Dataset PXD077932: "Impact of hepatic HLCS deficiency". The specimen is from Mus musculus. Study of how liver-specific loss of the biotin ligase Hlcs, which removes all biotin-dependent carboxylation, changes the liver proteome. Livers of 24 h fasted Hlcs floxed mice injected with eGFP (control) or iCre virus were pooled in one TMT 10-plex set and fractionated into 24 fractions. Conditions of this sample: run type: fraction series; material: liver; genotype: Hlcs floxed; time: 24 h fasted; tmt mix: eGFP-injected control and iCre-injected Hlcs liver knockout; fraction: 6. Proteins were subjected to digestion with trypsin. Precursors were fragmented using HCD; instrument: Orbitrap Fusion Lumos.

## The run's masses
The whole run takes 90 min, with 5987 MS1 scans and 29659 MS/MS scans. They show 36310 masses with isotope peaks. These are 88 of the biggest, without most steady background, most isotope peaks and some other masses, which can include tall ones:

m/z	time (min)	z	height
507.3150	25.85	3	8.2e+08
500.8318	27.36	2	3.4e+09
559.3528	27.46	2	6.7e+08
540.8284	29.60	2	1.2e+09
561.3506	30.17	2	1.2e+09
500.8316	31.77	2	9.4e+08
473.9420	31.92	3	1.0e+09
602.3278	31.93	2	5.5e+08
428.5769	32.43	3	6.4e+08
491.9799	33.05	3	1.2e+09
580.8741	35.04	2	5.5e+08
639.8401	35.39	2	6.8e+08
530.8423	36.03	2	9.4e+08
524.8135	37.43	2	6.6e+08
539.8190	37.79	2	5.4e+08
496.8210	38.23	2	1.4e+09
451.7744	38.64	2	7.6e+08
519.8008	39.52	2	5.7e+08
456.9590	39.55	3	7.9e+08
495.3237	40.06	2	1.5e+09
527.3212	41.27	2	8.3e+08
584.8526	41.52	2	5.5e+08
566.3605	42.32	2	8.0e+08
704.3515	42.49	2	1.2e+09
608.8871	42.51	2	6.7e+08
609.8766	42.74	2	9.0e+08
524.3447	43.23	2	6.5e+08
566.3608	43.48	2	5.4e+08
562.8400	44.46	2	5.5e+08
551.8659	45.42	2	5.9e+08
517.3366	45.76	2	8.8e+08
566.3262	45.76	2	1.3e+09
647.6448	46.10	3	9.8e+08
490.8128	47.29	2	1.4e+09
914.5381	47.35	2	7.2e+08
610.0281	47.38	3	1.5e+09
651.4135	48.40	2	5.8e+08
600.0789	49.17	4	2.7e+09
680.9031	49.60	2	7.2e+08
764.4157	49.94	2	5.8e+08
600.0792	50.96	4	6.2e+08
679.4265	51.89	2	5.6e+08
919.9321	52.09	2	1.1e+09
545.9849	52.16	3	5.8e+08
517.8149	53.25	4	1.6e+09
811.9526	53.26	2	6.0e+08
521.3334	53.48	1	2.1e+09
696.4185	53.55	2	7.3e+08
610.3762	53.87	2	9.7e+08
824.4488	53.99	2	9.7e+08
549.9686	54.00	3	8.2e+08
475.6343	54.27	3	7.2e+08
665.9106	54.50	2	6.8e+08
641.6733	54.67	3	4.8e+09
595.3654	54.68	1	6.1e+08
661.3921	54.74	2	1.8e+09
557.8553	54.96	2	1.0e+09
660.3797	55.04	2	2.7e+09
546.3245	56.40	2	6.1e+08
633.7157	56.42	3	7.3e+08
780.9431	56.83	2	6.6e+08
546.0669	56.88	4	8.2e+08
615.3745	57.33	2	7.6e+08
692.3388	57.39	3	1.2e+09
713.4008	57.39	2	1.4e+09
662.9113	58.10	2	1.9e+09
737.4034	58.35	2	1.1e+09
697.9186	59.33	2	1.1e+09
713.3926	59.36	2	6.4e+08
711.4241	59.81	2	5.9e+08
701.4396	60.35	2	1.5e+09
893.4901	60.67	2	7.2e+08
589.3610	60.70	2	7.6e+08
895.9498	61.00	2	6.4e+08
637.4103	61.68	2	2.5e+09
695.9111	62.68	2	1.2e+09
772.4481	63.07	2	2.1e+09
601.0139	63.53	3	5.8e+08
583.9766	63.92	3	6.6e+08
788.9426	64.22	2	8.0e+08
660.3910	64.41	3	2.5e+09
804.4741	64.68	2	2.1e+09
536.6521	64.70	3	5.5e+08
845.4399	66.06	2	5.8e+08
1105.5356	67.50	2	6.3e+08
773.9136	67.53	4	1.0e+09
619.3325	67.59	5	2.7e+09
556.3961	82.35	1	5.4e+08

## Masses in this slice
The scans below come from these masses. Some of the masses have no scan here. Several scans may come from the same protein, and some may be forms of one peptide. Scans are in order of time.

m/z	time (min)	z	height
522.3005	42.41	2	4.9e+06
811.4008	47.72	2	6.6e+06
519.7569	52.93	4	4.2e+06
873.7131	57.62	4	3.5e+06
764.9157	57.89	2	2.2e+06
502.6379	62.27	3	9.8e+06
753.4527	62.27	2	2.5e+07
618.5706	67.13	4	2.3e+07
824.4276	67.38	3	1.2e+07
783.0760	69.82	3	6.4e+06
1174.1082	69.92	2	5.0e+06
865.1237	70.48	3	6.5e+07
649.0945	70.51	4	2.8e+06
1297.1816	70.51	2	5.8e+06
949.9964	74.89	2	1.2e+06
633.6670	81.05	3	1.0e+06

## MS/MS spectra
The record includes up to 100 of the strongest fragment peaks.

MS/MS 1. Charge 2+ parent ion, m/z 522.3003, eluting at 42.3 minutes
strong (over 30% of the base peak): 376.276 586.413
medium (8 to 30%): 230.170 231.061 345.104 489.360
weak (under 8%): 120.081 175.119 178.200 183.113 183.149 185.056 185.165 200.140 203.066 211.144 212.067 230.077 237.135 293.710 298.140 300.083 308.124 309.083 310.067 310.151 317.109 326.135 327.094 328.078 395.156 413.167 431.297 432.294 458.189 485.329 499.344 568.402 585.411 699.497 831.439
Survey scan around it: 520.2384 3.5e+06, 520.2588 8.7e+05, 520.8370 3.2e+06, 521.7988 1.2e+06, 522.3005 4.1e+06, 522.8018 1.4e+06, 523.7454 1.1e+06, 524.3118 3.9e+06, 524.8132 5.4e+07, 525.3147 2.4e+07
Ranking:
#1 DDNLPIK(tmt) - 0.99
Matched peaks: {"internal LP-CO": 183.149, "a_2": 203.066, "internal LP": 211.144, "internal DN": 230.077, "whole tag": 230.170, "b_2": 231.061, "a_3": 317.109, "b_3-H2O": 327.094, "b_3-NH3": 328.078, "b_3": 345.104, "y_1": 376.276, "b_4": 458.189, "y_2": 489.360, "y_3-H2O": 568.402, "y_3": 586.413, "y_4": 699.497}

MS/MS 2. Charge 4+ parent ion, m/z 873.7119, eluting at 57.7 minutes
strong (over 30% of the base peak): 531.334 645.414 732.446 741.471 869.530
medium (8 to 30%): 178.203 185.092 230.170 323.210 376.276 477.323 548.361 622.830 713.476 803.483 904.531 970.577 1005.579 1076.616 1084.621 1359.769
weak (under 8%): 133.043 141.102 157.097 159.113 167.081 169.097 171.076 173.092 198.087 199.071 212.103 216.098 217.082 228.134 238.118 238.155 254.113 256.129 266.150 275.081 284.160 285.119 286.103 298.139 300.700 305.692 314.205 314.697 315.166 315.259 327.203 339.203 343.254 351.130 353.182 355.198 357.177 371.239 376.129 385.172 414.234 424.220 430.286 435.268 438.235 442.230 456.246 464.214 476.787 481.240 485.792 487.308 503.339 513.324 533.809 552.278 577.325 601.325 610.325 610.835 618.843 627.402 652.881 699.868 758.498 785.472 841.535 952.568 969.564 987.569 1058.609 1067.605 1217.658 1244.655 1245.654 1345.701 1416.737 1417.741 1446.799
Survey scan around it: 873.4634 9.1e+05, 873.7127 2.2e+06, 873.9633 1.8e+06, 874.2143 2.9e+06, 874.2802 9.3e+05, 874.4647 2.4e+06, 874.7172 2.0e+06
Ranking:
#1 (tmt)-LSTPLQTNC(cam)TASESVVQSPSVATTASPATK(tmt) - 0.99
Matched peaks: {"imm C(cam)": 133.043, "internal PA-CO": 141.102, "internal SP-CO": 157.097, "internal SP-H2O": 167.081, "internal PA": 169.097, "internal TA": 173.092, "internal SP": 185.092, "internal TN-H2O": 198.087, "internal SE-H2O": 199.071, "internal TN": 216.098, "internal SE": 217.082, "internal VQ": 228.134, "whole tag": 230.170, "internal ASP-H2O": 238.118, "internal ASP": 256.129, "internal PSV-H2O": 266.150, "internal NC(cam)": 275.081, "internal PSV": 284.160, "y_4-H2O(2+)": 314.205, "y_4-NH3(2+)": 314.697, "internal VQS": 315.166, "a_1": 315.259, "y_4(2+)": 323.210, "internal VVQ": 327.203, "internal PLQ": 339.203, "b_1": 343.254, "internal PSVA": 355.198, "internal TASP": 357.177, "internal TNC(cam)": 376.129, "y_1": 376.276, "internal SVVQ": 414.234, "b_2": 430.286, "internal PSVAT": 456.246, "y_2": 477.323, "a_3": 503.339, "b_3-H2O": 513.324, "b_3": 531.334, "y_3": 548.361, "y_4-H2O": 627.402, "y_4": 645.414, "a_5": 713.476, "y_5": 732.446, "b_5": 741.471, "y_6-H2O": 785.472, "y_6": 803.483, "a_6": 841.535, "b_6": 869.530, "y_7": 904.531, "b_7-H2O": 952.568, "b_7": 970.577, "y_8-H2O": 987.569, "y_8": 1005.579, "y_9-H2O": 1058.609, "y_9": 1076.616, "b_8": 1084.621, "b_9": 1244.655, "b_9 13C": 1245.654, "b_10": 1345.701, "y_12": 1359.769, "b_11": 1416.737, "b_11 13C": 1417.741, "y_13": 1446.799}

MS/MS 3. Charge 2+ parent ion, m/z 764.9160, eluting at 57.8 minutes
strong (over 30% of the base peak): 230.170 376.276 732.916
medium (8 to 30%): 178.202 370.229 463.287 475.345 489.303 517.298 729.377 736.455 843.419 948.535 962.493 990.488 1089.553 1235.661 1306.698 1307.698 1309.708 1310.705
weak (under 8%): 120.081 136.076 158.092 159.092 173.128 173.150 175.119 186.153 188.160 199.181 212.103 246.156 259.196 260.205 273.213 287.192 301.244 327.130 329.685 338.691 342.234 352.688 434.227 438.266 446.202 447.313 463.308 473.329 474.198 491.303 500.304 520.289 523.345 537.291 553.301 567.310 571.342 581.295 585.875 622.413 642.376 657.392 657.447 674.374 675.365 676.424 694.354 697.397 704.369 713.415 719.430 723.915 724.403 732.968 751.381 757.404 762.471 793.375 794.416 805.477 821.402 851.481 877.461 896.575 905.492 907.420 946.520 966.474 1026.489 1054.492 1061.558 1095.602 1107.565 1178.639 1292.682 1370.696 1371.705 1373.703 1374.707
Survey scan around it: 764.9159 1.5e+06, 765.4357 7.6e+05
Ranking:
#1 (tmt)-GM(ox)FPDNFVK(tmt) - 0.99
Matched peaks: {"imm F": 120.081, "whole tag": 230.170, "a_1": 259.196, "b_1": 287.192, "internal PDN": 327.130, "b_2-CH4SO": 370.229, "y_1": 376.276, "b_2": 434.227, "internal FPDN": 474.198, "y_2": 475.345, "b_3-CH4SO": 517.298, "a_3": 553.301, "b_3": 581.295, "y_3": 622.413, "y_4-NH3": 719.430, "b_5-CH4SO": 729.377, "prec-CH4SO(2+)": 732.916, "y_4": 736.455, "b_5": 793.375, "b_6-CH4SO": 843.419, "y_5": 851.481, "b_6": 907.420, "y_6": 948.535, "b_7-CH4SO": 990.488, "a_7": 1026.489, "b_7": 1054.492, "b_8-CH4SO": 1089.553, "y_7": 1095.602, "y_8-CH4SO": 1178.639}

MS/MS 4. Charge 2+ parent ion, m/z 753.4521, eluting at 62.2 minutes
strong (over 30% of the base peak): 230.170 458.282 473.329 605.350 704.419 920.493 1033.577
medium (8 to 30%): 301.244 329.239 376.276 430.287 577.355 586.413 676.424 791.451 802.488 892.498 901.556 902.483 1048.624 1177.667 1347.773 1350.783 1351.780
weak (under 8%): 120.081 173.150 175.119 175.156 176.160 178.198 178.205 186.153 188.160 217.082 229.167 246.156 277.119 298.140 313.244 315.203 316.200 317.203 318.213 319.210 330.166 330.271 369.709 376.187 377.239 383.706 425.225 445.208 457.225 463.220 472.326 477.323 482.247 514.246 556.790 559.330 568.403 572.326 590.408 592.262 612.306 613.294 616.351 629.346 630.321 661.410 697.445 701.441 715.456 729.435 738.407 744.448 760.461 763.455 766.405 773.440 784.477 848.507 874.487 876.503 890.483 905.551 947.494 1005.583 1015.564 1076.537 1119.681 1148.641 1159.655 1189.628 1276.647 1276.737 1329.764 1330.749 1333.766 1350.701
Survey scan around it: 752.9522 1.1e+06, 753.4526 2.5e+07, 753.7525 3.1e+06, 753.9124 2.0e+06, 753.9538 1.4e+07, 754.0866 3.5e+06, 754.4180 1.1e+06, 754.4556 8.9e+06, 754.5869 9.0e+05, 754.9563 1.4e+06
Ranking:
#1 (tmt)-VEFVSELPK(tmt) - 0.99
Matched peaks: {"imm F": 120.081, "internal SE": 217.082, "whole tag": 230.170, "internal EF": 277.119, "a_1": 301.244, "b_1": 329.239, "internal SEL": 330.166, "internal EFV": 376.187, "y_1": 376.276, "a_2": 430.287, "b_2": 458.282, "internal EFVS": 463.220, "y_2": 473.329, "y_3-H2O": 568.403, "a_3": 577.355, "y_3": 586.413, "b_3": 605.350, "a_4": 676.424, "y_4-H2O": 697.445, "b_4": 704.419, "y_4": 715.456, "prec-H2O(2+)": 744.448, "a_5": 763.455, "b_5-H2O": 773.440, "y_5-H2O": 784.477, "b_5": 791.451, "y_5": 802.488, "a_6": 892.498, "y_6": 901.556, "b_6-H2O": 902.483, "b_6": 920.493, "a_7": 1005.583, "b_7-H2O": 1015.564, "b_7": 1033.577, "y_7": 1048.624, "y_8-H2O": 1159.655, "y_8": 1177.667}

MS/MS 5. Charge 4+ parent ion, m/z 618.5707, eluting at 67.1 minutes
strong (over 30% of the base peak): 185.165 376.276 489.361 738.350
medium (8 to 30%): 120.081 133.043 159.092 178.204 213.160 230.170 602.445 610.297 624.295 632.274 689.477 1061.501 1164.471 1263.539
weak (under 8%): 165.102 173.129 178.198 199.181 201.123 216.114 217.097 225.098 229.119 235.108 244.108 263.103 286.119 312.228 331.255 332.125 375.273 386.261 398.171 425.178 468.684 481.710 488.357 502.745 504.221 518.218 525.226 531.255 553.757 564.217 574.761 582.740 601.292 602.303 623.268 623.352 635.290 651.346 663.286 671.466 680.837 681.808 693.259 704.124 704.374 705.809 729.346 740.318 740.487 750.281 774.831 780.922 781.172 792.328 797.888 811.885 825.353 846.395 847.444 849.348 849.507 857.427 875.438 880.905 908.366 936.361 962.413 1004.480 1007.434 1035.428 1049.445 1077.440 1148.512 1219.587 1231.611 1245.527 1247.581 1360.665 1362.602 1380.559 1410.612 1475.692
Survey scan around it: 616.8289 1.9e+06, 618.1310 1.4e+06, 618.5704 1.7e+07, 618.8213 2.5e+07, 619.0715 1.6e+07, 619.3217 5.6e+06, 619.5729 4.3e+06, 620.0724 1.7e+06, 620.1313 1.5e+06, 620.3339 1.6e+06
Ranking:
#1 LVVSDHSHEGWLDFC(cam)SLIK(tmt) - 0.99
Matched peaks: {"imm F": 120.081, "imm C(cam)": 133.043, "imm W": 159.092, "internal SL-CO": 173.129, "a_2": 185.165, "internal SL": 201.123, "b_2": 213.160, "internal GW-CO": 216.114, "internal HS": 225.098, "internal LD": 229.119, "whole tag": 230.170, "internal DF-CO": 235.108, "internal GW": 244.108, "internal DF": 263.103, "b_3": 312.228, "y_1": 376.276, "y_2": 489.361, "b_9(2+)": 502.745, "b_10(2+)": 531.255, "y_3": 602.445, "a_6": 623.352, "b_11(2+)": 624.295, "b_6": 651.346, "y_4-H2O": 671.466, "b_12(2+)": 680.837, "y_4": 689.477, "b_13-H2O(2+)": 729.346, "b_13(2+)": 738.350, "b_14(2+)": 811.885, "a_8": 847.444, "y_5": 849.507, "b_8-H2O": 857.427, "b_8": 875.438, "b_9": 1004.480, "b_10": 1061.501, "a_11": 1219.587, "b_11": 1247.581, "b_12": 1360.665, "b_13": 1475.692}

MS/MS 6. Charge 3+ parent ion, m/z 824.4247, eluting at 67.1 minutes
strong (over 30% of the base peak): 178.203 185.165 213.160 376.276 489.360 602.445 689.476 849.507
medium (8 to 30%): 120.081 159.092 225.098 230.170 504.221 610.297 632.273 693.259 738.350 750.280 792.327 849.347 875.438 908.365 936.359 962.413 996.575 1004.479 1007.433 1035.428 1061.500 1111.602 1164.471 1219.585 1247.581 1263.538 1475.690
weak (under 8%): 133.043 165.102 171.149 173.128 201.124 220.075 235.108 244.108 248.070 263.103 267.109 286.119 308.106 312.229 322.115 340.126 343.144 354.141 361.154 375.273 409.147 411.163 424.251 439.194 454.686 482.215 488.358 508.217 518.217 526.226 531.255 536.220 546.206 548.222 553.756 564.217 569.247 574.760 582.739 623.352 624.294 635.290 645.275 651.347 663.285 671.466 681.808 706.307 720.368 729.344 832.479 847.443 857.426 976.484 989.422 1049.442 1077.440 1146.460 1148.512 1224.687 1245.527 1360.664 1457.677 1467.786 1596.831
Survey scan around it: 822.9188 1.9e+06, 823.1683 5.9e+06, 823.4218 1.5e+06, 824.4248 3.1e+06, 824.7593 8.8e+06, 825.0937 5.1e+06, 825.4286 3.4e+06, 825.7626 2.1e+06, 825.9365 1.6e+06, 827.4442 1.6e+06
Same neutral mass as scan 5, in a different charge state and at about the same time. The peaks in common include scan 5's b_12, b_13, b_13(2+), y_1, y_2, y_3, y_4 and y_5.
Ranking:
#1 LVVSDHSHEGWLDFC(cam)SLIK(tmt) - 0.99
Matched peaks: {"imm F": 120.081, "imm C(cam)": 133.043, "imm W": 159.092, "internal SL-CO": 173.128, "a_2": 185.165, "internal SL": 201.124, "b_2": 213.160, "internal C(cam)S-CO": 220.075, "internal HS": 225.098, "whole tag": 230.170, "internal DF-CO": 235.108, "internal GW": 244.108, "internal C(cam)S": 248.070, "internal DF": 263.103, "internal HE": 267.109, "internal FC(cam)": 308.106, "b_3": 312.229, "internal SDH-H2O": 322.115, "internal SDH": 340.126, "internal C(cam)SL-H2O": 343.144, "internal SHE": 354.141, "internal C(cam)SL": 361.154, "y_1": 376.276, "internal SHEG": 411.163, "internal VSDH": 439.194, "y_2": 489.360, "b_10(2+)": 531.255, "internal LDFC(cam)": 536.220, "y_3": 602.445, "a_6": 623.352, "b_11(2+)": 624.294, "b_6": 651.347, "y_4-H2O": 671.466, "y_4": 689.476, "b_7-H2O": 720.368, "b_13-H2O(2+)": 729.344, "b_13(2+)": 738.350, "y_5-NH3": 832.479, "a_8": 847.443, "y_5": 849.507, "b_8-H2O": 857.426, "b_8": 875.438, "a_9": 976.484, "y_6": 996.575, "b_9": 1004.479, "b_10": 1061.500, "y_7": 1111.602, "a_11": 1219.585, "y_8": 1224.687, "b_11": 1247.581, "b_12": 1360.664, "b_13-H2O": 1457.677, "y_10": 1467.786, "b_13": 1475.690, "y_11": 1596.831}

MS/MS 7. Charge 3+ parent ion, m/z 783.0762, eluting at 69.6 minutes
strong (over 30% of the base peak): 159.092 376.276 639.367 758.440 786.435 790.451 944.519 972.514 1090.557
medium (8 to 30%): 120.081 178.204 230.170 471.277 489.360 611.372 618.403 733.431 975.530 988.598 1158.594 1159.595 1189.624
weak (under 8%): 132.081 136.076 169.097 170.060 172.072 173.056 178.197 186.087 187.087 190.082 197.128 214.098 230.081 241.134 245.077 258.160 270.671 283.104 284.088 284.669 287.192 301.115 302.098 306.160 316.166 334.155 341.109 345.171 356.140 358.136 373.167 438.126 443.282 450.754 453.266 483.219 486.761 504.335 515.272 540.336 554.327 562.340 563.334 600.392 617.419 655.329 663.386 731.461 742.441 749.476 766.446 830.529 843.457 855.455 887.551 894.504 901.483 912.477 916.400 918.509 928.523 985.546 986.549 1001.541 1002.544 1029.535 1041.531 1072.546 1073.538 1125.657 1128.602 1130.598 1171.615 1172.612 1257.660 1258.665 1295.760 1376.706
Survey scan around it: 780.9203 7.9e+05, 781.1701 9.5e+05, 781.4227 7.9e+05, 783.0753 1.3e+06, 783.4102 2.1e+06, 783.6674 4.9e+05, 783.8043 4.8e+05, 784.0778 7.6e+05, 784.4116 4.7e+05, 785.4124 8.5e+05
Ranking:
#1 (tmt)-GPSPAFWWVN(deam)GQGDEIK(tmt) - 0.99
Matched peaks: {"imm F": 120.081, "imm W": 159.092, "internal PA": 169.097, "internal N(deam)G": 173.056, "internal GQ": 186.087, "whole tag": 230.170, "internal DE": 245.077, "internal GDE-H2O": 284.088, "b_1": 287.192, "internal N(deam)GQ": 301.115, "internal GDE": 302.098, "internal FW-CO": 306.160, "internal PAF": 316.166, "internal FW": 334.155, "internal WW-CO": 345.171, "internal N(deam)GQG": 358.136, "internal WW": 373.167, "y_1": 376.276, "a_3": 443.282, "y_6-H2O(2+)": 450.754, "b_3-H2O": 453.266, "b_3": 471.277, "y_2": 489.360, "y_3-H2O": 600.392, "a_5": 611.372, "y_3": 618.403, "b_5": 639.367, "y_15(3+)": 655.329, "y_4": 733.431, "a_6": 758.440, "b_6": 786.435, "y_5": 790.451, "y_6-NH3": 901.483, "y_6": 918.509, "a_7": 944.519, "b_7": 972.514, "y_7": 975.530, "y_8-H2O": 1072.546, "y_8-NH3": 1073.538, "y_8": 1090.557, "a_8": 1130.598, "b_8": 1158.594, "b_8 13C": 1159.595, "y_9-H2O": 1171.615, "y_9-H2O 13C": 1172.612, "y_9": 1189.624, "b_9": 1257.660, "b_9 13C": 1258.665}

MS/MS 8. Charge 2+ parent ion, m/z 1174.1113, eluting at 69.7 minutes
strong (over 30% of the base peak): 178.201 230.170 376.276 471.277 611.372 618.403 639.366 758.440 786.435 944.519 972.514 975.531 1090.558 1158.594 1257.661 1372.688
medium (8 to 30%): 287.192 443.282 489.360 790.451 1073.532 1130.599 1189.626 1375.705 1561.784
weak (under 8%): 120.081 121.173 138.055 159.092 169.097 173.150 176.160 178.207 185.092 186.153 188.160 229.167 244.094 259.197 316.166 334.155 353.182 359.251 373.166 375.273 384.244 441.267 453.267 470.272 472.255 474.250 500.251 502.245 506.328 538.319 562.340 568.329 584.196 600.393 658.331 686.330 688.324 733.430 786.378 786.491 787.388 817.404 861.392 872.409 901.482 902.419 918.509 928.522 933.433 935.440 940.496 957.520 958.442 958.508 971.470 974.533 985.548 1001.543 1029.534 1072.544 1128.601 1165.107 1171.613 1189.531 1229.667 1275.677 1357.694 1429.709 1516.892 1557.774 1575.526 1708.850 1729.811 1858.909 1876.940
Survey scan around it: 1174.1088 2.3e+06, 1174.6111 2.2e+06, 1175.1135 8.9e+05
Same neutral mass as scan 7, at another charge and at about the same time. Recurring here: scan 7's y_2, y_3, y_4, y_5, y_6, y_7, y_8 and y_9.
Ranking:
#1 (tmt)-GPSPAFWWVN(deam)GQGDEIK(tmt) - 0.99
Matched peaks: {"imm F": 120.081, "imm W": 159.092, "internal PA": 169.097, "internal PS": 185.092, "whole tag": 230.170, "a_1": 259.197, "b_1": 287.192, "internal PAF": 316.166, "internal FW": 334.155, "internal PSPA": 353.182, "y_1-NH3": 359.251, "internal WW": 373.166, "y_1": 376.276, "b_2": 384.244, "a_3": 443.282, "b_3-H2O": 453.267, "b_3": 471.277, "y_2": 489.360, "internal PSPAF": 500.251, "internal PAFW": 502.245, "b_4": 568.329, "y_3-H2O": 600.393, "a_5": 611.372, "y_3": 618.403, "b_5": 639.366, "internal PSPAFW": 686.330, "internal PAFWW": 688.324, "y_4": 733.430, "a_6": 758.440, "b_6": 786.435, "internal PAFWWV": 787.388, "y_5": 790.451, "y_6-NH3": 901.482, "y_6": 918.509, "a_7": 944.519, "y_7-H2O": 957.520, "y_7-NH3": 958.508, "b_7": 972.514, "y_7": 975.531, "y_8-H2O": 1072.544, "y_8-NH3": 1073.532, "y_8": 1090.558, "a_8": 1130.599, "b_8": 1158.594, "prec-H2O(2+)": 1165.107, "y_9-H2O": 1171.613, "y_9": 1189.626, "a_9": 1229.667, "b_9": 1257.661, "y_10-H2O": 1357.694, "b_10": 1372.688, "y_10": 1375.705, "b_11": 1429.709, "b_12": 1557.774, "y_11": 1561.784, "y_12": 1708.850, "b_14": 1729.811, "y_14": 1876.940}

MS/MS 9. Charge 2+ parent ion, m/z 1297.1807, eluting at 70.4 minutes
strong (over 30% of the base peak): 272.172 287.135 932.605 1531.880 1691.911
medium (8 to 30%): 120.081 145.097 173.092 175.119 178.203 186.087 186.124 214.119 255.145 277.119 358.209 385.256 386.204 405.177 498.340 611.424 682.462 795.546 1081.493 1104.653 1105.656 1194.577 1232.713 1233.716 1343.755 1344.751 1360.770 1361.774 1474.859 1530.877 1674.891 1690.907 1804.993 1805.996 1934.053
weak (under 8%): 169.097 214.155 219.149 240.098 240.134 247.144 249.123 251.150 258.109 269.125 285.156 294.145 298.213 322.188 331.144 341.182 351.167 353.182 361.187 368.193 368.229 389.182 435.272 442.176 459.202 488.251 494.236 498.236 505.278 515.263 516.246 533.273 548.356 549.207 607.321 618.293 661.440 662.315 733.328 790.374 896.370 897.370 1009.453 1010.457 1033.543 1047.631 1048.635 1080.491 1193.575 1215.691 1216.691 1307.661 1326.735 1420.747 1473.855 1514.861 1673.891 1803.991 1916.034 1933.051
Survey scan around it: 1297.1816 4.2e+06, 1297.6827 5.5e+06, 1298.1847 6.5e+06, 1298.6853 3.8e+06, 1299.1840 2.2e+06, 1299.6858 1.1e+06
Ranking:
#1 TANVFEQIC(cam)GLQQGDHLALILPR - 0.99
Matched peaks: {"imm F": 120.081, "a_2": 145.097, "b_2": 173.092, "y_1": 175.119, "internal AN": 186.087, "internal NV-CO": 186.124, "internal NV": 214.119, "internal VF-CO": 219.149, "internal EQ-H2O": 240.098, "internal VF": 247.144, "internal FE-CO": 249.123, "internal HL": 251.150, "y_2-NH3": 255.145, "internal EQ": 258.109, "b_3-H2O": 269.125, "y_2": 272.172, "internal FE": 277.119, "internal ANV": 285.156, "b_3": 287.135, "internal LAL": 298.213, "internal HLA": 322.188, "internal IC(cam)G": 331.144, "a_4": 358.209, "internal NVF": 361.187, "b_4-H2O": 368.193, "y_3-NH3": 368.229, "y_3": 385.256, "b_4": 386.204, "internal FEQ": 405.177, "internal HLAL": 435.272, "internal QIC(cam)G": 459.202, "y_4": 498.340, "a_5": 505.278, "b_5-H2O": 515.263, "b_5-NH3": 516.246, "b_5": 533.273, "y_5": 611.424, "b_6": 662.315, "y_6": 682.462, "b_7": 790.374, "y_7": 795.546, "y_8": 932.605, "y_9": 1047.631, "y_9 13C": 1048.635, "y_10": 1104.653, "y_10 13C": 1105.656, "y_11-NH3": 1215.691, "y_11-NH3 13C": 1216.691, "y_11": 1232.713, "y_11 13C": 1233.716, "y_12-NH3": 1343.755, "y_12-NH3 13C": 1344.751, "y_12": 1360.770, "y_12 13C": 1361.774, "y_13": 1473.855, "y_14": 1530.877, "y_15-NH3": 1673.891, "y_15": 1690.907, "y_16": 1803.991}

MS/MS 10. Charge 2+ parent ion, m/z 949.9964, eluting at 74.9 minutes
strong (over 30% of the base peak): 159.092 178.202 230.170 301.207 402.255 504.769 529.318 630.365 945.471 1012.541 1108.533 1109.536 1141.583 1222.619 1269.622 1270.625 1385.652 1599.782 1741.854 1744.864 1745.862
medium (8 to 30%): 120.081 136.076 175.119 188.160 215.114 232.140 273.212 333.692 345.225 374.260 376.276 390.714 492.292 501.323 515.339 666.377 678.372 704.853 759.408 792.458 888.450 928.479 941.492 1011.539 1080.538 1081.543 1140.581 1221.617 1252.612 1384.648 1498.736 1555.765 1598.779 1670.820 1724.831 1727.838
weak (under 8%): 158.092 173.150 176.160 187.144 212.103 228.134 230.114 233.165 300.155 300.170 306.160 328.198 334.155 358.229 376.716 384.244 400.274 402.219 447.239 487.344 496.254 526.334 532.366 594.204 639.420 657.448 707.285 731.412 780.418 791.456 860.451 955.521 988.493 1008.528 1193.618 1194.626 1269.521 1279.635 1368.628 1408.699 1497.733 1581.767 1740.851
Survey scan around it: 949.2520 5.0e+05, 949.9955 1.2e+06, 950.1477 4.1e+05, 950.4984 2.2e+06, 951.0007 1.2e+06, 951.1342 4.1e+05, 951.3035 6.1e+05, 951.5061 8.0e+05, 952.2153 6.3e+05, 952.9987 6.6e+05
Ranking:
#1 (tmt)-ATIDEEGYIWFLGR - 0.99
Matched peaks: {"imm F": 120.081, "imm Y": 136.076, "y_1-NH3": 158.092, "imm W": 159.092, "y_1": 175.119, "y_2-NH3": 215.114, "whole tag": 230.170, "y_2": 232.140, "a_1": 273.212, "b_1": 301.207, "y_3-NH3": 328.198, "y_3": 345.225, "a_2": 374.260, "b_2-H2O": 384.244, "b_2": 402.255, "internal IWF": 447.239, "a_3": 487.344, "y_4": 492.292, "b_3": 515.339, "b_4": 630.365, "y_5": 678.372, "a_5": 731.412, "b_5": 759.408, "y_6": 791.456, "a_6": 860.451, "b_6": 888.450, "b_7": 945.471, "y_8": 1011.539, "a_8": 1080.538, "a_8 13C": 1081.543, "b_8": 1108.533, "b_8 13C": 1109.536, "y_9": 1140.581, "a_9": 1193.618, "a_9 13C": 1194.626, "b_9": 1221.617, "b_9 13C": 1222.619, "y_10": 1269.622, "y_11": 1384.648, "y_12": 1497.733, "y_13-NH3": 1581.767, "y_13": 1598.779}

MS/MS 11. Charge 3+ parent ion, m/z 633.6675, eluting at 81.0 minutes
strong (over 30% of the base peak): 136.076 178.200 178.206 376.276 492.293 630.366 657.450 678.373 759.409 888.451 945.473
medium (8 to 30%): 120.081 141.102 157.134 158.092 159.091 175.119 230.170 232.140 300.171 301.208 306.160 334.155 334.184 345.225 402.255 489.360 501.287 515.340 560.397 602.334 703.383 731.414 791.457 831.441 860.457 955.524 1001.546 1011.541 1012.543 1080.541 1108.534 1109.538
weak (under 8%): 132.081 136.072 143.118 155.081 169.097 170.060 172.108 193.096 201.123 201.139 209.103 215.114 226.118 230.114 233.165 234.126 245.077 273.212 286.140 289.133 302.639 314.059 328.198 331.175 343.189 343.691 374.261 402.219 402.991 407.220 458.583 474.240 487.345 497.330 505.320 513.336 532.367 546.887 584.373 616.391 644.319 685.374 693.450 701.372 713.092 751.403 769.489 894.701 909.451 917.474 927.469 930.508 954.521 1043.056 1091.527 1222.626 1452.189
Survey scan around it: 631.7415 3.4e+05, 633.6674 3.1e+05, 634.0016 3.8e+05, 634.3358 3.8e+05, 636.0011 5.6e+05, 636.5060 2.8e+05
Same neutral mass as scan 10, at another charge, but 6 min later. Shared peaks include scan 10's b_8, y_1, y_2, y_3, y_4, y_5, y_6 and y_8.
Ranking:
#1 (tmt)-ATIDEEGYIWFLGR - 0.99
Matched peaks: {"imm F": 120.081, "imm Y": 136.076, "y_1-NH3": 158.092, "imm W": 159.091, "y_1": 175.119, "y_2-NH3": 215.114, "whole tag": 230.170, "y_2": 232.140, "internal DE": 245.077, "a_1": 273.212, "internal IW": 300.171, "b_1": 301.208, "internal WF-CO": 306.160, "y_3-NH3": 328.198, "y_5-NH3(2+)": 331.175, "internal WF": 334.155, "y_3": 345.225, "a_2": 374.261, "b_2": 402.255, "a_3": 487.345, "y_4": 492.293, "b_3-H2O": 497.330, "b_3": 515.340, "b_4": 630.366, "y_5": 678.373, "a_5": 731.414, "b_5": 759.409, "y_6": 791.457, "a_6": 860.457, "b_6": 888.451, "a_7": 917.474, "b_7-H2O": 927.469, "b_7": 945.473, "y_7": 954.521, "y_8": 1011.541, "y_8 13C": 1012.543, "a_8": 1080.541, "b_8": 1108.534, "b_8 13C": 1109.538}

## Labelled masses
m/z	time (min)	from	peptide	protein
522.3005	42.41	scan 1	DDNLPIK(tmt)	Cd2ap
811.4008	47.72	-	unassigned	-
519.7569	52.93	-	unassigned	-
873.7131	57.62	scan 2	(tmt)-LSTPLQTNC(cam)TASESVVQSPSVATTASPATK(tmt)	Aimp1
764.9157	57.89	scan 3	(tmt)-GM(ox)FPDNFVK(tmt)	Cd2ap
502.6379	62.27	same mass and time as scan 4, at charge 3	(tmt)-VEFVSELPK(tmt)	Acsm1
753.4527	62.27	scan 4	(tmt)-VEFVSELPK(tmt)	Acsm1
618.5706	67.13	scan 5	LVVSDHSHEGWLDFC(cam)SLIK(tmt)	Acsm1
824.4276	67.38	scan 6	LVVSDHSHEGWLDFC(cam)SLIK(tmt)	Acsm1
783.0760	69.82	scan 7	(tmt)-GPSPAFWWVN(deam)GQGDEIK(tmt)	Acsm1
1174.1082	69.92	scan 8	(tmt)-GPSPAFWWVN(deam)GQGDEIK(tmt)	Acsm1
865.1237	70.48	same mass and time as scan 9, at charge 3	TANVFEQIC(cam)GLQQGDHLALILPR	Acsm1
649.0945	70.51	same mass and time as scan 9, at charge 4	TANVFEQIC(cam)GLQQGDHLALILPR	Acsm1
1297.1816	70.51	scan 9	TANVFEQIC(cam)GLQQGDHLALILPR	Acsm1
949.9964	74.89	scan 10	(tmt)-ATIDEEGYIWFLGR	Acsm1
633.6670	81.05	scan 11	(tmt)-ATIDEEGYIWFLGR	Acsm1

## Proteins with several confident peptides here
- Scans 1 and 3: 2 peptides of CD2-associated protein (Cd2ap, Q9JLQ0). These scans cover residues 47-55 and 65-71 of its 637 residues.
- Scans 4, 5, 6, 7, 8, 9, 10 and 11: 5 peptides of Acyl-coenzyme A synthetase ACSM1, mitochondrial (Acsm1, Q91VA0). These scans cover residues 65-81, 94-116, 182-200, 450-463 and 546-554 of its 573 residues.